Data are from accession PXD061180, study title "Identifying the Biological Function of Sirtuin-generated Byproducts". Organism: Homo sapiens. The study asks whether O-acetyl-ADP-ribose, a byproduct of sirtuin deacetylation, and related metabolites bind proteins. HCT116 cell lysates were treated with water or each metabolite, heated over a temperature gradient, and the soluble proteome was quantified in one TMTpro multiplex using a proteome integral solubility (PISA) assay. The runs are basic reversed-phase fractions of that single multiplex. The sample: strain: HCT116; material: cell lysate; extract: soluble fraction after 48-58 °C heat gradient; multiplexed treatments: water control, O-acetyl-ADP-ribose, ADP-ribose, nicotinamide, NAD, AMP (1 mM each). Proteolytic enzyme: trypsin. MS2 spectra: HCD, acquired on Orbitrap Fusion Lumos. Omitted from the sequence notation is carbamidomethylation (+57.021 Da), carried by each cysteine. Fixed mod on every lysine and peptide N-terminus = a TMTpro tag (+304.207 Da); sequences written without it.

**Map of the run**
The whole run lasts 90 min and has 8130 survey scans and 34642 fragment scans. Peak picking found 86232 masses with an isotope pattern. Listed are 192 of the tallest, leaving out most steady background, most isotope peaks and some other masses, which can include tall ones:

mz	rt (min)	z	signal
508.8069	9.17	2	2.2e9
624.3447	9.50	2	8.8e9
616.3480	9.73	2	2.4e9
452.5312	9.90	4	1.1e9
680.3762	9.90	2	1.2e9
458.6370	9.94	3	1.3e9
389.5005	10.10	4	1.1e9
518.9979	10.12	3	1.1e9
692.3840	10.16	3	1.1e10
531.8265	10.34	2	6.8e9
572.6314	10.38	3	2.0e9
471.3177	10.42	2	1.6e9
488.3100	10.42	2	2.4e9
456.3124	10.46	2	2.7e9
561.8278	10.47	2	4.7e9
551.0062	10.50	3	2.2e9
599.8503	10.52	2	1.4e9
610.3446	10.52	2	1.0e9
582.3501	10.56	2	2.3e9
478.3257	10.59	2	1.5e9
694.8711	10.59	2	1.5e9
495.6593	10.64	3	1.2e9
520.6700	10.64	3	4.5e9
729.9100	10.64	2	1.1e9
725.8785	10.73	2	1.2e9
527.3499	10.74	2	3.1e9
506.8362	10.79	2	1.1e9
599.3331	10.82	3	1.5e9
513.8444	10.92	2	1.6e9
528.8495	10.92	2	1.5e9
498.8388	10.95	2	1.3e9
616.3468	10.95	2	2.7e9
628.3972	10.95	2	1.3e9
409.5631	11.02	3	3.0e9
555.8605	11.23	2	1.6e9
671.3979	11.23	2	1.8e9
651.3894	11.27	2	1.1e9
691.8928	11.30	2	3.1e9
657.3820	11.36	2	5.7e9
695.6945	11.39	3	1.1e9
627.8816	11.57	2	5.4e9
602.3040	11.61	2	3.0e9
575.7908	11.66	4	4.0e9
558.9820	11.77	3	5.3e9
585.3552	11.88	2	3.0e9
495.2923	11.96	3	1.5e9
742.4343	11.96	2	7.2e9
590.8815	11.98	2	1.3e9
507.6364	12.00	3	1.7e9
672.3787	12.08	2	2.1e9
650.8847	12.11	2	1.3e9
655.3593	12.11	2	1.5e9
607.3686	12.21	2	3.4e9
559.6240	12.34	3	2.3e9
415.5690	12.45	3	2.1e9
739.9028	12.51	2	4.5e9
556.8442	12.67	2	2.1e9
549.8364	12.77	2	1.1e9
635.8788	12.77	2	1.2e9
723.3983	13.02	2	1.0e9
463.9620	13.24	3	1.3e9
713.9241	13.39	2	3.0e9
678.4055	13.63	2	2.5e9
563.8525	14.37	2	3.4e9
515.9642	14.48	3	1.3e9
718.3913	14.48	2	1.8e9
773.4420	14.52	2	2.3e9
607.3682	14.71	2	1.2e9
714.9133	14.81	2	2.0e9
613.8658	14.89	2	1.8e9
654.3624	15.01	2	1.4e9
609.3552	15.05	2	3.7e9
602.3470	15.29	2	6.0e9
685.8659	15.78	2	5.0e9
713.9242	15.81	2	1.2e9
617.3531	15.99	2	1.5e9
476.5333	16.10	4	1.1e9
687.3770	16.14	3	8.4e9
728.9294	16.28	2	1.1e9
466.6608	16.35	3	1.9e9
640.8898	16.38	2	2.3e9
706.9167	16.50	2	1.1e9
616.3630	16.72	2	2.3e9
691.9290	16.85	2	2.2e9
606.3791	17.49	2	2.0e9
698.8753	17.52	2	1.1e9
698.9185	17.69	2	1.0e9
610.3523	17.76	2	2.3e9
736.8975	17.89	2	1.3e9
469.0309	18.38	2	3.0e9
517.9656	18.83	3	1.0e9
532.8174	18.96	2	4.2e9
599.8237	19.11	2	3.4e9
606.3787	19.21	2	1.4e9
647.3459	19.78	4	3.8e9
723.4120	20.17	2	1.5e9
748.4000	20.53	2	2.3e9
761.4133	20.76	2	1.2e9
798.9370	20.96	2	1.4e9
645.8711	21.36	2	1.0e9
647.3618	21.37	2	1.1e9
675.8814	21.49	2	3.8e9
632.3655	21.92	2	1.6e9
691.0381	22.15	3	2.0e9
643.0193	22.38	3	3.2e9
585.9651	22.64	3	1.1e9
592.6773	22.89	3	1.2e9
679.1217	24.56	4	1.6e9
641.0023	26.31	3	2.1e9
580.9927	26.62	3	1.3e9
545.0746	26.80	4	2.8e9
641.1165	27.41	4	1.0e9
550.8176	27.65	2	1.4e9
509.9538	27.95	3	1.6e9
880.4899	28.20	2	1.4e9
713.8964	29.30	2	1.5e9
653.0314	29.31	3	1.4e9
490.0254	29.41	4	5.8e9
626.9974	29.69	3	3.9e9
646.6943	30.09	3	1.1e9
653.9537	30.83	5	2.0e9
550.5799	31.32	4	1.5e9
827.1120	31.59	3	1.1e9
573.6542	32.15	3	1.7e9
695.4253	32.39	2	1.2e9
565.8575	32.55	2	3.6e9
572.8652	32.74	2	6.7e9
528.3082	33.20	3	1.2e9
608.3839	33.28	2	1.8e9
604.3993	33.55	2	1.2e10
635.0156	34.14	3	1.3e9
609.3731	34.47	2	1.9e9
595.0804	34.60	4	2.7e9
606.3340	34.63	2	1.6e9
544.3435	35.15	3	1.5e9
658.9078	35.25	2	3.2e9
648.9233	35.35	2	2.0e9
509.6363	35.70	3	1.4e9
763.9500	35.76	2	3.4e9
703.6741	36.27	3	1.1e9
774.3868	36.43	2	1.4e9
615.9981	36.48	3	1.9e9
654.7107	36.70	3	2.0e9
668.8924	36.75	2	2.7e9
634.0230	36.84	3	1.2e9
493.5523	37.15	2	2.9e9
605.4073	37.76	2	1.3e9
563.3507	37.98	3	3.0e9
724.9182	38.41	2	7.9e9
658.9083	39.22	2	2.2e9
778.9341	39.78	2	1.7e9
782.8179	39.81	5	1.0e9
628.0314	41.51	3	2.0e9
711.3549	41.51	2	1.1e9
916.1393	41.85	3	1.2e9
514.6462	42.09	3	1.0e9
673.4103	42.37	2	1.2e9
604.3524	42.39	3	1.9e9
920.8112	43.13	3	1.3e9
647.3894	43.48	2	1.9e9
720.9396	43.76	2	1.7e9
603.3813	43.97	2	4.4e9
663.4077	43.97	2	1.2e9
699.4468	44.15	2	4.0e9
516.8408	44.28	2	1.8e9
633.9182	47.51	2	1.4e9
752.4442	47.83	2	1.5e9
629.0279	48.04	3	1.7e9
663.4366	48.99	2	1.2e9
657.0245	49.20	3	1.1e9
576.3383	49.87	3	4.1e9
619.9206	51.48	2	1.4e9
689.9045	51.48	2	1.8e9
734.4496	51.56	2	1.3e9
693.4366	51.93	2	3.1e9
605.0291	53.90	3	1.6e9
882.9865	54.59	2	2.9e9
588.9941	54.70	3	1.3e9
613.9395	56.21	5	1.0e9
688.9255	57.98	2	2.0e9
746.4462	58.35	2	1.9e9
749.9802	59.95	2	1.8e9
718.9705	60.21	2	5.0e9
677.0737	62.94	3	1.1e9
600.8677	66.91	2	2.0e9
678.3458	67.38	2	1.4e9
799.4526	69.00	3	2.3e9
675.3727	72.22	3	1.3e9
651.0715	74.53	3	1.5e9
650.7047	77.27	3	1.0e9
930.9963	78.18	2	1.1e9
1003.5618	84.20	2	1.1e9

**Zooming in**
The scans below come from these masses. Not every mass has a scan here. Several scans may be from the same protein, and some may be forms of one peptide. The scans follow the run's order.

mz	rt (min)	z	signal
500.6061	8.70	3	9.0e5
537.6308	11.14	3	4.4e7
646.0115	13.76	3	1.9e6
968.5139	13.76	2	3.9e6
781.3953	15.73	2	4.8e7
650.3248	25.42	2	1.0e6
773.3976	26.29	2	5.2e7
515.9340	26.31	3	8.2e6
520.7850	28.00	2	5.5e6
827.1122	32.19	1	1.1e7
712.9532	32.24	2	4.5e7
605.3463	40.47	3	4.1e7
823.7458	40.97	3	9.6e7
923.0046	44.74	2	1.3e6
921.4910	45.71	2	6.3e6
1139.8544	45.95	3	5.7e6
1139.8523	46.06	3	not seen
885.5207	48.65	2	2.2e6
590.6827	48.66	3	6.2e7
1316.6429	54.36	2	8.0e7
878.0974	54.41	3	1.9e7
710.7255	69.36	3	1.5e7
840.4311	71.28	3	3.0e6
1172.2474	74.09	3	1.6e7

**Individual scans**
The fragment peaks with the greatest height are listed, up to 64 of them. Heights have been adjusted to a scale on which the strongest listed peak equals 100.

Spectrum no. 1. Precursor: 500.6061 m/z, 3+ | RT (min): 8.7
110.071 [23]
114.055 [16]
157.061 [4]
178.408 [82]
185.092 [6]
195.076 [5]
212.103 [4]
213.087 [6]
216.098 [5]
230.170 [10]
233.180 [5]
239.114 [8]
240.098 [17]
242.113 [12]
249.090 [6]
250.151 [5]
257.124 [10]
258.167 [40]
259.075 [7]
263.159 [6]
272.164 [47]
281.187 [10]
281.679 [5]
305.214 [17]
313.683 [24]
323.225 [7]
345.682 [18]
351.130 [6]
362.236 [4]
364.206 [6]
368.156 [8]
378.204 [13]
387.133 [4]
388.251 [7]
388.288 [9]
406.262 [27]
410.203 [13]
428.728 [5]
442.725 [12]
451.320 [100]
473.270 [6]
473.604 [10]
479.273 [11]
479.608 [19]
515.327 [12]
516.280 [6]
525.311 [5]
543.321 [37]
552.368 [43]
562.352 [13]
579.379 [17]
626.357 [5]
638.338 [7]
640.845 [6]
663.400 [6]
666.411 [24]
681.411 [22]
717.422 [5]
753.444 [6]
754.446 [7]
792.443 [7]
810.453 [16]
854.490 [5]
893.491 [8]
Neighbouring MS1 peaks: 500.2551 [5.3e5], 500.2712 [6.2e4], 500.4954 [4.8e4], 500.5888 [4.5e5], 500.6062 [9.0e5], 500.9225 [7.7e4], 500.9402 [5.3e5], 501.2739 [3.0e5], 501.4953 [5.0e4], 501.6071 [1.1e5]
Best candidate: THM(+15.99)EETK
Probability: 0.99
From: Zinc finger protein 277 (ZNF277, Q9NRM2)
Peak labels:
y1	451.320
b2²⁺	272.164
y2	552.368
b2	543.321
b1	406.262
imm. H	110.071
y3	681.411
parent-CH4SO³⁺ 13C	479.608
b3²⁺	345.682
intact tag	305.214
y4	810.453
b4²⁺	410.203
a2	515.327
parent-CH4SO³⁺	479.273
y5-CH4SO	893.491
y4-H2O	792.443
b2-H2O²⁺	263.159
y3-H2O	663.400
b2-H2O	525.311
b3-CH4SO	626.357

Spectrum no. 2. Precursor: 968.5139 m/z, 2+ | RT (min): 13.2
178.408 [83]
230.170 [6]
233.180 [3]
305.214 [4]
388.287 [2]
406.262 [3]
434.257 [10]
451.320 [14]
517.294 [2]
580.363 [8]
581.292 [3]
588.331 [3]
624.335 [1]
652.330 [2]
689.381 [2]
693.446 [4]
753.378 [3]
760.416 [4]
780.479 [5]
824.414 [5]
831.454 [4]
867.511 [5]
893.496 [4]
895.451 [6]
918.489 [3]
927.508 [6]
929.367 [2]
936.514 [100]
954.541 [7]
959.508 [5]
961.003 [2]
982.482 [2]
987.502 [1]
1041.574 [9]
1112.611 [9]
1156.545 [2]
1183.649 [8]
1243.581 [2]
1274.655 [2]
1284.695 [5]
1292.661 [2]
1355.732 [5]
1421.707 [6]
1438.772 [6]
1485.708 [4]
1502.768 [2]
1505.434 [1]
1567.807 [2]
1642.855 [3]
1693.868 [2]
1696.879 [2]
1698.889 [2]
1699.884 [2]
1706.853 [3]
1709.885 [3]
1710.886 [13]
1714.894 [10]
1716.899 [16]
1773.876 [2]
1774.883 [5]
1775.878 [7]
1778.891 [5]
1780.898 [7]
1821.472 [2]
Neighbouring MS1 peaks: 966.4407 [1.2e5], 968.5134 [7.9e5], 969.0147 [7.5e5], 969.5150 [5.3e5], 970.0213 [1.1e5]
Best candidate: EM(+15.99)ATAASSSSLEK
Probability: 0.99
From: Actin, cytoplasmic 2 (ACTG1, P63261) (or a close relative)
Peak labels:
parent-CH4SO²⁺	936.514
y1	451.320
b1	434.257
y7	1041.574
y8	1112.611
y2	580.363
y9	1183.649
y6	954.541
y12-CH4SO	1438.772
b6	895.451
b12-CH4SO	1421.707
parent-H2O²⁺	959.508
b5	824.414
y10	1284.695
y4	780.479
y5	867.511
y11	1355.732
intact tag	305.214
b6-CH4SO	831.454
b12	1485.708
b5-CH4SO	760.416
y3	693.446
b4	753.378
a1	406.262
b3-CH4SO	588.331
b2	581.292
b7-CH4SO	918.489
b2-CH4SO	517.294
b4-CH4SO	689.381
b3	652.330
b10	1243.581
b7	982.482
y12	1502.768
b11-CH4SO	1292.661
b9	1156.545
a3	624.335

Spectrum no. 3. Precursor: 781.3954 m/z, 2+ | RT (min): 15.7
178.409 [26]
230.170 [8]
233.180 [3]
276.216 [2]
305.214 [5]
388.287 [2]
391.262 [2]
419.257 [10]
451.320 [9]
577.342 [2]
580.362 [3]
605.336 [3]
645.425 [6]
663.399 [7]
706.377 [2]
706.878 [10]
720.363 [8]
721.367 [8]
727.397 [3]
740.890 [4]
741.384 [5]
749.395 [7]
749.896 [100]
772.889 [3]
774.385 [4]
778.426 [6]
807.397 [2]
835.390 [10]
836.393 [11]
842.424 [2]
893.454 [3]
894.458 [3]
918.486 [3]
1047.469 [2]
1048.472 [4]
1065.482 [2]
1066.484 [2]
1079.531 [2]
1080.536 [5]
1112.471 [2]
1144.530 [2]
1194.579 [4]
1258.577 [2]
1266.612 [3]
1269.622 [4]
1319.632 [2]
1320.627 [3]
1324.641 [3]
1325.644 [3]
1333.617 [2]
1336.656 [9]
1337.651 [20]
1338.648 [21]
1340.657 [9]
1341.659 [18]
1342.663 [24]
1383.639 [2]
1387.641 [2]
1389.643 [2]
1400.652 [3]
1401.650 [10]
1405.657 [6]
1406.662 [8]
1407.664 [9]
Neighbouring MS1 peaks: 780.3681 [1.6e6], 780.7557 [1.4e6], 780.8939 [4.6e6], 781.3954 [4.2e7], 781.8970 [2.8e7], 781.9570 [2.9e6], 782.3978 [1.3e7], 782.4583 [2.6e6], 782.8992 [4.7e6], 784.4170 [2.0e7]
Best candidate: NWDDM(+15.99)EK
Probability: 0.90
From: Actin, cytoplasmic 2 (ACTG1, P63261) (or a close relative)
Peak labels:
b4	835.390
b1	419.257
y1	451.320
b3	720.363
parent-CH4SO²⁺	749.395
y3-CH4SO	663.399
y4-CH4SO	778.426
intact tag	305.214
y2	580.362
y5-CH4SO 13C	894.458
y5-CH4SO	893.454
y3	727.397
b2	605.336
a4	807.397
a2	577.342
a1	391.262
y6-CH4SO	1079.531
y4	842.424
b6-CH4SO	1047.469

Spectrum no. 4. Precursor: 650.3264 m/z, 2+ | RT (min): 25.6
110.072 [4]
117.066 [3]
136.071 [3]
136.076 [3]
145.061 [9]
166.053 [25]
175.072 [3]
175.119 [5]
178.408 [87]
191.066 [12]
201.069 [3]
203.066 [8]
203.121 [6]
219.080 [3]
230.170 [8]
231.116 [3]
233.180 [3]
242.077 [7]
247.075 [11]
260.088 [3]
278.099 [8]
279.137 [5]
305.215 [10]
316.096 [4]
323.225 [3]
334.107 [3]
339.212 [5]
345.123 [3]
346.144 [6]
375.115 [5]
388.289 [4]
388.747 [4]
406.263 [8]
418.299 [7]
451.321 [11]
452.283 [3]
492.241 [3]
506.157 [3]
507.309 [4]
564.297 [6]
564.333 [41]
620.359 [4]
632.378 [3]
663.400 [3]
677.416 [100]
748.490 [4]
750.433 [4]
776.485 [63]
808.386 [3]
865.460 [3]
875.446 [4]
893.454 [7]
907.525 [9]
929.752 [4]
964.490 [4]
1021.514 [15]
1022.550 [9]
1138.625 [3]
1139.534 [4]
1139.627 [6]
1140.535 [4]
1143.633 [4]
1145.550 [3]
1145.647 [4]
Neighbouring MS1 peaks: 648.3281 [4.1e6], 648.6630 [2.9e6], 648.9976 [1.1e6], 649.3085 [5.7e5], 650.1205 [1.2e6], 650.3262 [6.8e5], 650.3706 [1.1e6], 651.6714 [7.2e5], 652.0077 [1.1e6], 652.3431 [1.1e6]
Best candidate: TTGIVMDSGD
Probability: 0.99
From: Actin, cytoplasmic 2 (ACTG1, P63261) (or a close relative)
Peak labels:
b4	677.416
b5	776.485
b3	564.333
y2	191.066
MD internal	247.075
intact tag	305.215
b7	1022.550
SG internal	145.061
b6	907.525
y3	278.099
b1	406.263
DS internal	203.066
VM-CO internal	203.121
VMD internal	346.144
y4-H2O	375.115
b2	507.309
a5	748.490
MDS-H2O internal	316.096
DS-CO internal	175.072
SG-CO internal	117.066
VM internal	231.116
MDS internal	334.107
MD-CO internal	219.080
y3-H2O	260.088
y5-H2O	506.157

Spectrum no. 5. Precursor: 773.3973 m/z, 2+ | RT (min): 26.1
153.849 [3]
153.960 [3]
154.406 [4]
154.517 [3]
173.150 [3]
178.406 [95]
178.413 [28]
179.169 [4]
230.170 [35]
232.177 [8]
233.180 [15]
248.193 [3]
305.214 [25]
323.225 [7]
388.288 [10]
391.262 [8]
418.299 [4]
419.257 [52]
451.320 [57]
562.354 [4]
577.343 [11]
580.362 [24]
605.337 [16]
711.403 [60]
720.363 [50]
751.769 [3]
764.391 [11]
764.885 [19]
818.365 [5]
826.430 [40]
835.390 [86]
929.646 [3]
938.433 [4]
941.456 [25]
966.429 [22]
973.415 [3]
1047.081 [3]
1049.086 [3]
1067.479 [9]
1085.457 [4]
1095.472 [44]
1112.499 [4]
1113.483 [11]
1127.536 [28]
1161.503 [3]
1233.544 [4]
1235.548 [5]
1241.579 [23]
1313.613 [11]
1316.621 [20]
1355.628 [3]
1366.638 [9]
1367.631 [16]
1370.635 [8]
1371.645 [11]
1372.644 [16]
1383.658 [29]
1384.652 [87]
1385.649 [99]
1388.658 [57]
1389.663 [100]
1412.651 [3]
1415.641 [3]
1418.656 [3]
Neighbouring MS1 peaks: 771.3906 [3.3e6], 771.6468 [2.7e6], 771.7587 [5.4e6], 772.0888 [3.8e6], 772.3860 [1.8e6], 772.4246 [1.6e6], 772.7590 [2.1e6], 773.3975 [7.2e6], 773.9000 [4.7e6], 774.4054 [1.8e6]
Compared with scan 3, this peptide measures about 16.00 Da lighter. Shared peaks include that scan's b1, b2, b3, b4, y1 and y2. Moved by the same mass: scan 3's y3 to 711.403, y4 to 826.430.
Best candidate: NWDDMEK
Probability: 0.99
From: Actin, cytoplasmic 2 (ACTG1, P63261) (or a close relative)
Peak labels:
b4	835.390
y3	711.403
y1	451.320
b1	419.257
b3	720.363
b6	1095.472
y4	826.430
y6	1127.536
y5	941.456
intact tag	305.214
y2	580.362
b5	966.429
parent-NH3²⁺	764.885
b2	605.337
parent-H2O²⁺	764.391
a2	577.343
a6	1067.479
a1	391.262
b4-NH3	818.365
a5	938.433
y2-H2O	562.354

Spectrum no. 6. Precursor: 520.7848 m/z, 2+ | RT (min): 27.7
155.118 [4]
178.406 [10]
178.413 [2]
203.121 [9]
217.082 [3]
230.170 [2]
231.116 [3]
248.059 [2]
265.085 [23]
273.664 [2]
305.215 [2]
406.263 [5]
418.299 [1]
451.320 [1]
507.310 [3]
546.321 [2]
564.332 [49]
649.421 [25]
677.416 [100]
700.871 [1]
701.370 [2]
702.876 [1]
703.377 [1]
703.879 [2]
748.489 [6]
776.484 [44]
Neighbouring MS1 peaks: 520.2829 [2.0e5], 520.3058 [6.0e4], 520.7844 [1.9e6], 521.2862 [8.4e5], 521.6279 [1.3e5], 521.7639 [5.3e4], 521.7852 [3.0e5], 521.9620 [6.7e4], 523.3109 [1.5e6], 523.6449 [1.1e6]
Compared with scan 4, this peptide measures about 259.08 Da lighter. The peaks in common include that scan's b1, b2, b3, b4 and b5.
Best candidate: TTGIVMD
Probability: 0.98
From: Actin, cytoplasmic 2 (ACTG1, P63261) (or a close relative)
Peak labels:
b4	677.416
b3	564.332
b5	776.484
a4	649.421
y2	265.085
VM-CO internal	203.121
a5	748.489
b1	406.263
VM internal	231.116
b2	507.310
b3-H2O	546.321
intact tag	305.215

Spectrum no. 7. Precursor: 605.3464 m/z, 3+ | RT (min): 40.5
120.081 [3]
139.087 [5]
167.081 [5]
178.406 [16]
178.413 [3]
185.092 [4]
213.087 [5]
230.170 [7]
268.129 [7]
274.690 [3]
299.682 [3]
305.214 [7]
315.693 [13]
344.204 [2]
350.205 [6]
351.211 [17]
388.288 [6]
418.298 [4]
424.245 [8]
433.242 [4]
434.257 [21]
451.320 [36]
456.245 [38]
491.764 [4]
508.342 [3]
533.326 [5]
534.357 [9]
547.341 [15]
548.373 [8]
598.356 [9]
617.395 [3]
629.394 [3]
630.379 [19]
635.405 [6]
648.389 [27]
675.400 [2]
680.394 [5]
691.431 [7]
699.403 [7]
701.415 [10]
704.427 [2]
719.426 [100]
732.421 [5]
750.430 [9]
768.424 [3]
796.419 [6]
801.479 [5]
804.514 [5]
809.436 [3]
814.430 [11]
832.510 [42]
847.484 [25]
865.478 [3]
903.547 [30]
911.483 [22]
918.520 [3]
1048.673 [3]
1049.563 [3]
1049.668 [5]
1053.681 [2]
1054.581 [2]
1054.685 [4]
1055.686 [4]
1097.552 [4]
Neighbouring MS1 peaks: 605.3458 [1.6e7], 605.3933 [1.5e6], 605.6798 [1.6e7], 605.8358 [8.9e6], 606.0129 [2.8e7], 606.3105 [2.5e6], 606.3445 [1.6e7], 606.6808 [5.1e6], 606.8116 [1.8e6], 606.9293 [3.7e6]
Best candidate: EITALAPS(+27.99)TM(+15.99)K
Probability: 0.90
From: Actin, cytoplasmic 2 (ACTG1, P63261) (or a close relative)
Peak labels:
b4	719.426
b5	832.510
y5²⁺	456.245
y1	451.320
b6	903.547
b3	648.389
y5-CH4SO	847.484
y5	911.483
b1	434.257
b3-H2O	630.379
b2	547.341
y4	814.430
b4-H2O	701.415
y4-CH4SO	750.430
y2	598.356
y2-CH4SO	534.357
y5-CH4SO²⁺	424.245
y3	699.403
intact tag	305.214
a4	691.431
y3²⁺	350.205
y3-CH4SO	635.405
y4-H2O	796.419
a5	804.514
PS(+27.99) internal	213.087
PS(+27.99)-CO internal	185.092
y6²⁺	491.764
y2²⁺	299.682
y6-CH4SO	918.520

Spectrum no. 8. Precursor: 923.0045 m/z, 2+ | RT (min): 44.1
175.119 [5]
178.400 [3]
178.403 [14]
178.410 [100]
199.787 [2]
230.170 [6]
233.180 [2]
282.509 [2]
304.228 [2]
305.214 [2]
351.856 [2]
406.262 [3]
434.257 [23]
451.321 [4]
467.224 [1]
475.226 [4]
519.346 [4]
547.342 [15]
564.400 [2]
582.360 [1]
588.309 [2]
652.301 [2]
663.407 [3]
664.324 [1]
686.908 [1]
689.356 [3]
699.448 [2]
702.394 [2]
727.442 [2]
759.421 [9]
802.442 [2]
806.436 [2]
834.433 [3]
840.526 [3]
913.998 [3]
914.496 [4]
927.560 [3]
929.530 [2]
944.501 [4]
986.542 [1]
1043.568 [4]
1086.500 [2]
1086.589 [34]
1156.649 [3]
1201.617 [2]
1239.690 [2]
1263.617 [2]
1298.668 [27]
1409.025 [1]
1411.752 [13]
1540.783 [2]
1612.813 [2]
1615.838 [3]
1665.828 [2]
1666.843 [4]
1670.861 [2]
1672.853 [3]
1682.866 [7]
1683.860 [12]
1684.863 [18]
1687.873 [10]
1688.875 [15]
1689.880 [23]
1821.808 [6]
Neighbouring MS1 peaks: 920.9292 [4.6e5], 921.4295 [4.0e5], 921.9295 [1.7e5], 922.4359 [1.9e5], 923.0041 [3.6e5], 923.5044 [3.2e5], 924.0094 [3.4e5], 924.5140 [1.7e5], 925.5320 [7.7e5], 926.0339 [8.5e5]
Best candidate: ELPDGQVITIGNER
Probability: 0.99
From: Actin, cytoplasmic 2 (ACTG1, P63261) (or a close relative)
Peak labels:
y10	1086.589
y12	1298.668
b1	434.257
b2	547.342
y13	1411.752
b4	759.421
y1	175.119
parent-NH3²⁺	914.496
b6	944.501
y4	475.226
b7	1043.568
a2	519.346
a1	406.262
b8	1156.649
parent-H2O²⁺	913.998
y6	689.356
y7	802.442
y5	588.309
y11	1201.617
intact tag	305.214
b9-H2O	1239.690

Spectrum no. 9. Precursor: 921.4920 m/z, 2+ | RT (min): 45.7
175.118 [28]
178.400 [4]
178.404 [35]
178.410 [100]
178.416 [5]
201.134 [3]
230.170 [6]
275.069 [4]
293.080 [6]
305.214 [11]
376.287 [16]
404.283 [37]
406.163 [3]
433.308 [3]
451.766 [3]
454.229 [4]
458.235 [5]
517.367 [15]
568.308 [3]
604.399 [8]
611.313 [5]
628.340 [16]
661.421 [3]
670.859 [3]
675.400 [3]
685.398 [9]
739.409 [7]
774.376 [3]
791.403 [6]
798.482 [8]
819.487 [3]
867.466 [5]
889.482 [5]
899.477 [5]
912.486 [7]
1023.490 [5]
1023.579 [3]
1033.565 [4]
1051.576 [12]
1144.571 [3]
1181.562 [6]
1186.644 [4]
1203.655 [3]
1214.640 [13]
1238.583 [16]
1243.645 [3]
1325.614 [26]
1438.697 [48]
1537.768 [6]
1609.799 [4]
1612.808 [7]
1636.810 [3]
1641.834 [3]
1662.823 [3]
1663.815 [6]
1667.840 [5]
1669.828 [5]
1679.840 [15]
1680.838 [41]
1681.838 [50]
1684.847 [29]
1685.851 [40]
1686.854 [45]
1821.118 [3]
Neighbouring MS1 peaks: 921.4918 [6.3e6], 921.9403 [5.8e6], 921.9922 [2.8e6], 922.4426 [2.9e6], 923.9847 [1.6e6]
Best candidate: VLSGGTTMYPGIADR
Probability: 0.99
From: Actin, cytoplasmic 2 (ACTG1, P63261) (or a close relative)
Peak labels:
y14	1438.697
b1	404.283
y1	175.118
y13	1325.614
a1	376.287
y6	628.340
y12	1238.583
b2	517.367
b9	1214.640
b8	1051.576
intact tag	305.214
b3	604.399
parent-H2O²⁺	912.486
y11	1181.562
y7	791.403
y6-NH3	611.313
y9	1023.490
b8-H2O	1033.565
PGIAD internal	454.229
a9	1186.644
b4	661.421
a8	1023.579
y7-NH3	774.376
b6	819.487

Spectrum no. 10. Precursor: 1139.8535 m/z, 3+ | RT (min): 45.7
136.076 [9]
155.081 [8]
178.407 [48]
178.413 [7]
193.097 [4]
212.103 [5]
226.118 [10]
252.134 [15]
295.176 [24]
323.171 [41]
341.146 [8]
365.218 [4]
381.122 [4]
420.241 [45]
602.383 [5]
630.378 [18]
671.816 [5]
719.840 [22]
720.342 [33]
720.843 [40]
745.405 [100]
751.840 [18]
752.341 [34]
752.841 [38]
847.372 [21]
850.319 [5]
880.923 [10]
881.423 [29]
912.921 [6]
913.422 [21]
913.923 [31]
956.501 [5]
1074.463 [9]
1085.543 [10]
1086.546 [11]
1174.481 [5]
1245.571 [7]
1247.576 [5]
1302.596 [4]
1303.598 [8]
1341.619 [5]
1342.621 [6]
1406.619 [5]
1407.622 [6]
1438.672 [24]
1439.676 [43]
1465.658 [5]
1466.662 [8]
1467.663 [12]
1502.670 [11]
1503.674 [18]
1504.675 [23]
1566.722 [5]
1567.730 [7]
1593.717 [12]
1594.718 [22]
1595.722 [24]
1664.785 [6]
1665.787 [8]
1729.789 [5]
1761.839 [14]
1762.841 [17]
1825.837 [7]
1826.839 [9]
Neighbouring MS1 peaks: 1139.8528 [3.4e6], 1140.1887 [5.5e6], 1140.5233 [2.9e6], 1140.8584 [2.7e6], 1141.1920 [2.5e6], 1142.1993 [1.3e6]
Best candidate: DPLDPNECGYQPPGAPPGLGSM(+15.99)PSSSCGPR
Probability: 0.90
From: Ribonuclease P protein subunit p25-like protein (RPP25L, Q8N5L8)
Peak labels:
b4	745.405
b1	420.241
QPP internal	323.171
y15-CH4SO²⁺ 13C2	720.843
y15-CH4SO²⁺ 13C	720.342
y15-CH4SO	1438.672
b11 13C2	1595.722
y15 13C2	1504.675
b11 13C	1594.718
y15-CH4SO²⁺	719.840
y8	847.372
b3	630.378
y15 13C	1503.674
y15²⁺	751.840
PPG internal	252.134
b11	1593.717
b10 13C2	1467.663
y15	1502.670
b7 13C	1086.546
b7	1085.543
y19-CH4SO²⁺	880.923
PGA internal	226.118
imm. Y	136.076
y11-CH4SO	1074.463
b14-H2O	1826.839
b10 13C	1466.662
PNE internal	341.146
b8	1245.571
y17-CH4SO 13C	1567.730
y19²⁺	912.921
y14-CH4SO 13C	1342.621
y14-CH4SO	1341.619
y17-CH4SO	1566.722
b10	1465.658
a3	602.383
b6	956.501
CGY internal	381.122
PPGL internal	365.218
b9	1302.596

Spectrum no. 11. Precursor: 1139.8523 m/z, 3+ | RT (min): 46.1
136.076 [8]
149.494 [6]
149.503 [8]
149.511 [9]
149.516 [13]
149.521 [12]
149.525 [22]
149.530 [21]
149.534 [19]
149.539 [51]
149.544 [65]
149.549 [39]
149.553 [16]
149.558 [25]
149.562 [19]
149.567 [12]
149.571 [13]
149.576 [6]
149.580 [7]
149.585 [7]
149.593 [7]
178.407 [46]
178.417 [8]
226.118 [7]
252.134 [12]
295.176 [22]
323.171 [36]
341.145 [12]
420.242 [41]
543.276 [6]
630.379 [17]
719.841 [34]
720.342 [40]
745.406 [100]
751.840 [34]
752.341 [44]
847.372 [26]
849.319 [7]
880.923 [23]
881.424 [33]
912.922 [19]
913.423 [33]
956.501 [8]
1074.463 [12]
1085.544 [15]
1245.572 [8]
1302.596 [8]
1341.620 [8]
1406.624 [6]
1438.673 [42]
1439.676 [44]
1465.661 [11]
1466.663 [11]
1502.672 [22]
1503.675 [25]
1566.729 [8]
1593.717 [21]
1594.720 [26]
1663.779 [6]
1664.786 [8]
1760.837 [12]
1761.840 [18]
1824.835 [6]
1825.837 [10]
The same precursor as scan 10 and at about the same time. Shared peaks include that scan's b8, b9, b10, b11, y8, y15, y15²⁺ and y19²⁺.
Best candidate: DPLDPNECGYQPPGAPPGLGSM(+15.99)PSSSCGPR
Probability: 0.90
From: Ribonuclease P protein subunit p25-like protein (RPP25L, Q8N5L8)
Peak labels:
b4	745.406
y15²⁺ 13C	752.341
y15-CH4SO 13C	1439.676
y15-CH4SO	1438.673
b1	420.242
y15-CH4SO²⁺ 13C	720.342
QPP internal	323.171
y15²⁺	751.840
y15-CH4SO²⁺	719.841
y19-CH4SO²⁺ 13C	881.424
y19²⁺ 13C	913.423
y8	847.372
b11 13C	1594.720
y15 13C	1503.675
y19-CH4SO²⁺	880.923
y15	1502.672
b11	1593.717
y19²⁺	912.922
y19-CH4SO 13C	1761.840
b3	630.379
b7	1085.544
PPG internal	252.134
y19-CH4SO	1760.837
y11-CH4SO	1074.463
PNE internal	341.145
b10 13C	1466.663
b10	1465.661
y19 13C	1825.837
y14-CH4SO	1341.620
imm. Y	136.076
b8	1245.572
y18-CH4SO 13C	1664.786
b9	1302.596
y17-CH4SO	1566.729
b6	956.501
PGA internal	226.118
y19	1824.835
y18-CH4SO	1663.779

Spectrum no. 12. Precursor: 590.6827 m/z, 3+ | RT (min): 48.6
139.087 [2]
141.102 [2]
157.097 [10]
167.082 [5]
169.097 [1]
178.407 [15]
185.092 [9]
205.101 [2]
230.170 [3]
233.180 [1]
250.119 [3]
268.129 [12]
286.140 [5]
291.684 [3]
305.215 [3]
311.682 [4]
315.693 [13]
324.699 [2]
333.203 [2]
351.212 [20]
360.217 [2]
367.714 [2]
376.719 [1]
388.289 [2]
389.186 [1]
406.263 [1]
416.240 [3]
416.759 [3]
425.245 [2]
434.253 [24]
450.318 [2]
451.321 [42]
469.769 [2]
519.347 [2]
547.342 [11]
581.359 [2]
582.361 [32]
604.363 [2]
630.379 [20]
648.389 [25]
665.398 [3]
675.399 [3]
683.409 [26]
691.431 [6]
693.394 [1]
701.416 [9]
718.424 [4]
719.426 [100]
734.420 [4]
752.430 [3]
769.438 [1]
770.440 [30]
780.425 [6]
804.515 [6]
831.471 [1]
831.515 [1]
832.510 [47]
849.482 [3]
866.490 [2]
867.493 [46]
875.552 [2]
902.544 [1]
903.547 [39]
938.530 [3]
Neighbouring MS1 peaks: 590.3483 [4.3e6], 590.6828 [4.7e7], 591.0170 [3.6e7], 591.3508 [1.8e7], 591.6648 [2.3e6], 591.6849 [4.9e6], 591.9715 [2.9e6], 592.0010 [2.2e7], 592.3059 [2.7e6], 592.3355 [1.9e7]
Relative to scan 7, the neutral mass is about 43.99 Da lighter. Recurring here: that scan's b1, b2, b3, b4, b5, b6 and y1. Shifted by that mass, divided by the ion's charge: scan 7's y4 to 770.440, y5 to 867.493, y6²⁺ to 469.769.
Best candidate: EITALAPSTMK
Probability: 0.99
From: Actin, cytoplasmic 2 (ACTG1, P63261) (or a close relative)
Peak labels:
b4	719.426
b5	832.510
y5	867.493
y1	451.321
b6	903.547
y2	582.361
y4	770.440
y3	683.409
b3	648.389
b1	434.253
b3-H2O	630.379
PST-H2O internal	268.129
b2	547.342
PS-CO internal	157.097
b4-H2O	701.416
PS internal	185.092
a4	691.431
a5	804.515
PS-H2O internal	167.082
PST internal	286.140
y5-H2O	849.482
y4-H2O	752.430
intact tag	305.215
y6	938.530
y2²⁺	291.684
y3-H2O	665.398
a6	875.552
a2	519.347
y5-H2O²⁺	425.245
y3-H2O²⁺	333.203
y6²⁺	469.769
AP-CO internal	141.102
a1	406.263
AP internal	169.097
y4-H2O²⁺	376.719

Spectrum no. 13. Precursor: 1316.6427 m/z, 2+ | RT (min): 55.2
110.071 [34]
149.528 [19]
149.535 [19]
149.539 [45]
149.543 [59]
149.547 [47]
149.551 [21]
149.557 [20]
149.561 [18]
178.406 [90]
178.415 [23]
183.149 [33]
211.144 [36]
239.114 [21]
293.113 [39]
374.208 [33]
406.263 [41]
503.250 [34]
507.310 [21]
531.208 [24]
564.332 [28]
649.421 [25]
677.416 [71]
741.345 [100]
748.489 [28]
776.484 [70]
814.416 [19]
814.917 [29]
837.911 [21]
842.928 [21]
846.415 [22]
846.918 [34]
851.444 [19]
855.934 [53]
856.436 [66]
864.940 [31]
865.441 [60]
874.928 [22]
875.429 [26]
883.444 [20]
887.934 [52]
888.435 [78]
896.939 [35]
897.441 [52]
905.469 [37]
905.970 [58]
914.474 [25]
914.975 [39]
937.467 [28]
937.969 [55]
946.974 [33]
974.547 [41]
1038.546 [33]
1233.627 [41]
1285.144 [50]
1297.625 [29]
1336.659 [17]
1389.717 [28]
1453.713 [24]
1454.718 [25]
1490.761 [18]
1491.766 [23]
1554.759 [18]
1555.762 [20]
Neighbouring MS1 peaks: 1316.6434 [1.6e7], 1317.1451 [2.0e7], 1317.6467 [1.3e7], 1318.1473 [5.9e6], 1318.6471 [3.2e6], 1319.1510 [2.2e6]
Against scan 4, the neutral mass is about 1332.63 Da heavier. Recurring here: that scan's b1, b2, b3, b4 and b5.
Best candidate: TTGIVM(+15.99)DSGDGVTHTVPIYEGY
Probability: 0.98
From: Actin, cytoplasmic 2 (ACTG1, P63261) (or a close relative)
Peak labels:
y6	741.345
b15-H2O²⁺ 13C	888.435
b4	677.416
b5	776.484
b16-H2O²⁺ 13C	937.969
b15-H2O²⁺	887.934
b15²⁺ 13C	897.441
b10-CH4SO	1233.627
b7-CH4SO	974.547
b1	406.263
b15²⁺	896.939
imm. H	110.071
PIYE internal	503.250
b14²⁺ 13C	846.918
b7	1038.546
PIY internal	374.208
b10	1297.625
b3	564.332
a5	748.489
b16-H2O²⁺	937.467
b12-CH4SO	1389.717
b12 13C	1454.718
a4	649.421
y4	531.208
b12	1453.713
b13-CH4SO 13C	1491.766
b14²⁺	846.415
b2	507.310
b13 13C	1555.762
b13	1554.759
b13-CH4SO	1490.761

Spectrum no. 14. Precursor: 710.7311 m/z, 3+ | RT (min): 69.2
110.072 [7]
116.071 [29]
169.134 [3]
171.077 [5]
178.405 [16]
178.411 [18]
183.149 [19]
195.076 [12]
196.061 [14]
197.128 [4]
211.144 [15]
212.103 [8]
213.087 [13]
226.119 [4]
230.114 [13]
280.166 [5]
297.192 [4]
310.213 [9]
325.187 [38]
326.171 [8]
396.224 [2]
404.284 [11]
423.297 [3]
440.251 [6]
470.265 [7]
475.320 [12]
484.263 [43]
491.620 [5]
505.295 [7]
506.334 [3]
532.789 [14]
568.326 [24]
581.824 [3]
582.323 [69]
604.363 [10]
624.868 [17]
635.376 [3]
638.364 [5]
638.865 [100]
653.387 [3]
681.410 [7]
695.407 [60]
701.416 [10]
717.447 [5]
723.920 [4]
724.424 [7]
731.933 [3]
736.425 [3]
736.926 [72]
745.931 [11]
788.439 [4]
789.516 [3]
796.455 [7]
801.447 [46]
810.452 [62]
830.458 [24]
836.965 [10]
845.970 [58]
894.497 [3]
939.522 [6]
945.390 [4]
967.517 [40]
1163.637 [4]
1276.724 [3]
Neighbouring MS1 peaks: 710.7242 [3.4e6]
Best candidate: VAPEEHPVLLTEAPLNP
Probability: 0.99
From: Actin, cytoplasmic 2 (ACTG1, P63261) (or a close relative)
Peak labels:
b9²⁺	638.865
b11-H2O²⁺	736.926
b8²⁺	582.323
b12²⁺	810.452
b10²⁺	695.407
b13²⁺	845.970
b12-H2O²⁺	801.447
b6²⁺	484.263
b6	967.517
y3-H2O	325.187
y1	116.071
b5	830.458
PL-CO internal	183.149
PL internal	211.144
b7²⁺	532.789
y2-NH3	213.087
y2	230.114
b2	475.320
b11²⁺	745.931
b1	404.284
b13-H2O²⁺	836.965
b4	701.416
PVL internal	310.213
y3-NH3	326.171
y2-H2O	212.103
imm. H	110.072
y4	440.251
a6	939.522
b8	1163.637
PV internal	197.128
PV-CO internal	169.134
b14²⁺	894.497
PVLL internal	423.297
b9	1276.724
PVLLTE internal	653.387
APLN internal	396.224

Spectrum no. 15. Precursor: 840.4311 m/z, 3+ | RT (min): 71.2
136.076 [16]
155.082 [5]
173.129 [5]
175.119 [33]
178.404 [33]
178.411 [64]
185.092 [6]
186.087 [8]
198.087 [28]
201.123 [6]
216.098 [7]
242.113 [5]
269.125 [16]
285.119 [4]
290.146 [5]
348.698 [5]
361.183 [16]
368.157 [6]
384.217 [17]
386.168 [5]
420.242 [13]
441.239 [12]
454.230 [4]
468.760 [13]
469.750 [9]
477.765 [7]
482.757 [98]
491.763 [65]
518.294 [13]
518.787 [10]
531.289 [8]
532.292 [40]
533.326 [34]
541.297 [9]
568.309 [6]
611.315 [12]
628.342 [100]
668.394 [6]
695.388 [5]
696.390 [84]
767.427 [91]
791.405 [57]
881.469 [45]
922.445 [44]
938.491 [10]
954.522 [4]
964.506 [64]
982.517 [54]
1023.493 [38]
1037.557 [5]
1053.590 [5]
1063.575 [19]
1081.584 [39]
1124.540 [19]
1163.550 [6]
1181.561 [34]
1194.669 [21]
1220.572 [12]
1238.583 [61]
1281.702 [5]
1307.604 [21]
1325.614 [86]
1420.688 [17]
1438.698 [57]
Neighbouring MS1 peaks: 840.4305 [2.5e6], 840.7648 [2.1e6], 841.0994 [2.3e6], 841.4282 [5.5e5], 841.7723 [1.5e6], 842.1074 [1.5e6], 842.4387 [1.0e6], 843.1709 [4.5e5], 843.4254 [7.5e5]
Compared with scan 9, this peptide measures about 677.30 Da heavier. The peaks in common include that scan's y1, y6, y7, y9, y11, y12, y13 and y14. Moved by the same mass: scan 9's b1 to 1081.584 (b7 here), b2 to 1194.669 (b8 here), b3 to 1281.702 (b9 here).
Best candidate: DLYANTVLSGGTTMYPGIADR
Probability: 0.99
From: Actin, cytoplasmic 2 (ACTG1, P63261) (or a close relative)
Peak labels:
y6	628.342
b4	767.427
y13	1325.614
b3	696.390
b6-H2O	964.506
y12	1238.583
y7	791.405
y14	1438.698
b6	982.517
b5	881.469
y8	922.445
b7	1081.584
y9	1023.493
y11	1181.561
b2	533.326
y1	175.119
NT-H2O internal	198.087
y13-H2O	1307.604
b8	1194.669
b7-H2O	1063.575
y10	1124.540
y14-H2O	1420.688
imm. Y	136.076
y3	361.183
b1	420.242
y6-NH3	611.315
y12-H2O	1220.572
AN internal	186.087
y5	531.289
NT internal	216.098
a3	668.394
TV internal	201.123
y11-H2O	1163.550
PG internal	155.082
b9	1281.702
a7	1053.590
TV-CO internal	173.129
y2	290.146
PGIAD internal	454.230
a6	954.522

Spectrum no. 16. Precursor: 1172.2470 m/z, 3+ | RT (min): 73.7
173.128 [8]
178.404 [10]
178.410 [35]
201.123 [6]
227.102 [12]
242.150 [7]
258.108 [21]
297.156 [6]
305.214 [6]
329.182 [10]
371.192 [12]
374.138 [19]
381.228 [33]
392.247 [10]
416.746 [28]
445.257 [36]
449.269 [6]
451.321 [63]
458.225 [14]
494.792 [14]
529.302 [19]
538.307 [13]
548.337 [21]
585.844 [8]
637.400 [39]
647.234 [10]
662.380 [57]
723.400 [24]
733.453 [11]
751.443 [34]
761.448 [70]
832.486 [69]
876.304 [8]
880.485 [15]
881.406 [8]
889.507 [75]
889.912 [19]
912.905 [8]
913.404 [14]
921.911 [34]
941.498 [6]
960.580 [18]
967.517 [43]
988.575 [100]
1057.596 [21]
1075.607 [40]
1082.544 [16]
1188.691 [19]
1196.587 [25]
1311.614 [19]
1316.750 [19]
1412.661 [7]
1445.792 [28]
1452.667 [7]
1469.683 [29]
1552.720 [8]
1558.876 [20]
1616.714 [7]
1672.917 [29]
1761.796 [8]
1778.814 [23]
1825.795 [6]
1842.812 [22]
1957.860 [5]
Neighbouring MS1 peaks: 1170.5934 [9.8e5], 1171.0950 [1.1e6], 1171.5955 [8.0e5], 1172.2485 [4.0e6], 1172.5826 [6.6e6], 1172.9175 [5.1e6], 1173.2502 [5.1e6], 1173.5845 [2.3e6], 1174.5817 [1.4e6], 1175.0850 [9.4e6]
Best candidate: TQGAVARM(+15.99)QEDRDGSCSTVGGVGYGDSK selected as M+2
Probability: 0.60
From: Zinc finger protein 277 (ZNF277, Q9NRM2), if the peptide is right
Peak labels:
b5	761.448
b6	832.486
y1	451.321
b4	662.380
b23-H2O²⁺	1311.614
a5	733.453
AVA internal	242.150
intact tag	305.214

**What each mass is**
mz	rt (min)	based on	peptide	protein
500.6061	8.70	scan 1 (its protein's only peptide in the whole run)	THM(+15.99)EETK	ZNF277 (rests on one peptide)
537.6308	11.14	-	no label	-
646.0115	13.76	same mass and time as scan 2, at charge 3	EM(+15.99)ATAASSSSLEK	ACTG1 (or a close relative)
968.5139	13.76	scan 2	EM(+15.99)ATAASSSSLEK	ACTG1 (or a close relative)
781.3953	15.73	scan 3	NWDDM(+15.99)EK	ACTG1 (or a close relative)
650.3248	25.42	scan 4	TTGIVMDSGD	ACTG1 (or a close relative)
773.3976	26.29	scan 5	NWDDMEK	ACTG1 (or a close relative)
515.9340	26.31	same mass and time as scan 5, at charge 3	NWDDMEK	ACTG1 (or a close relative)
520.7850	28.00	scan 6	TTGIVMD	ACTG1 (or a close relative)
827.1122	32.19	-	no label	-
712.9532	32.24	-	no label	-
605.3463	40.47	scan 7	EITALAPS(+27.99)TM(+15.99)K	ACTG1 (or a close relative)
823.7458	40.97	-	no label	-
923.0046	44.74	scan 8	ELPDGQVITIGNER	ACTG1 (or a close relative)
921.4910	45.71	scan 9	VLSGGTTMYPGIADR	ACTG1 (or a close relative)
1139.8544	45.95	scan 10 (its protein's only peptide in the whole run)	DPLDPNECGYQPPGAPPGLGSM(+15.99)PSSSCGPR	RPP25L (rests on one peptide)
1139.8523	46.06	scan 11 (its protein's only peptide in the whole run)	DPLDPNECGYQPPGAPPGLGSM(+15.99)PSSSCGPR	RPP25L (rests on one peptide)
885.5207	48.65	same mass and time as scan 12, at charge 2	EITALAPSTMK	ACTG1 (or a close relative)
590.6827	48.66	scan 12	EITALAPSTMK	ACTG1 (or a close relative)
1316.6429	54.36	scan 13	TTGIVM(+15.99)DSGDGVTHTVPIYEGY	ACTG1 (or a close relative)
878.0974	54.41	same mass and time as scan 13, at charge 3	TTGIVM(+15.99)DSGDGVTHTVPIYEGY	ACTG1 (or a close relative)
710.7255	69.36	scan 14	VAPEEHPVLLTEAPLNP	ACTG1 (or a close relative)
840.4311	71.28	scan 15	DLYANTVLSGGTTMYPGIADR	ACTG1 (or a close relative)
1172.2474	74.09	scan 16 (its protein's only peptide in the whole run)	TQGAVARM(+15.99)QEDRDGSCSTVGGVGYGDSK selected as M+2 (uncertain)	ZNF277, if the peptide is right (rests on one peptide)

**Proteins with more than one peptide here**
- Scans 2, 3, 4, 5, 6, 7, 8, 9, 12, 13, 14 and 15: 10 peptides of Actin, cytoplasmic 2 (ACTG1, P63261). These scans cover residues 78-84, 96-112, 148-169, 226-238, 241-254, 292-312 and 316-326 of its 375 residues. Each could also come from a close relative.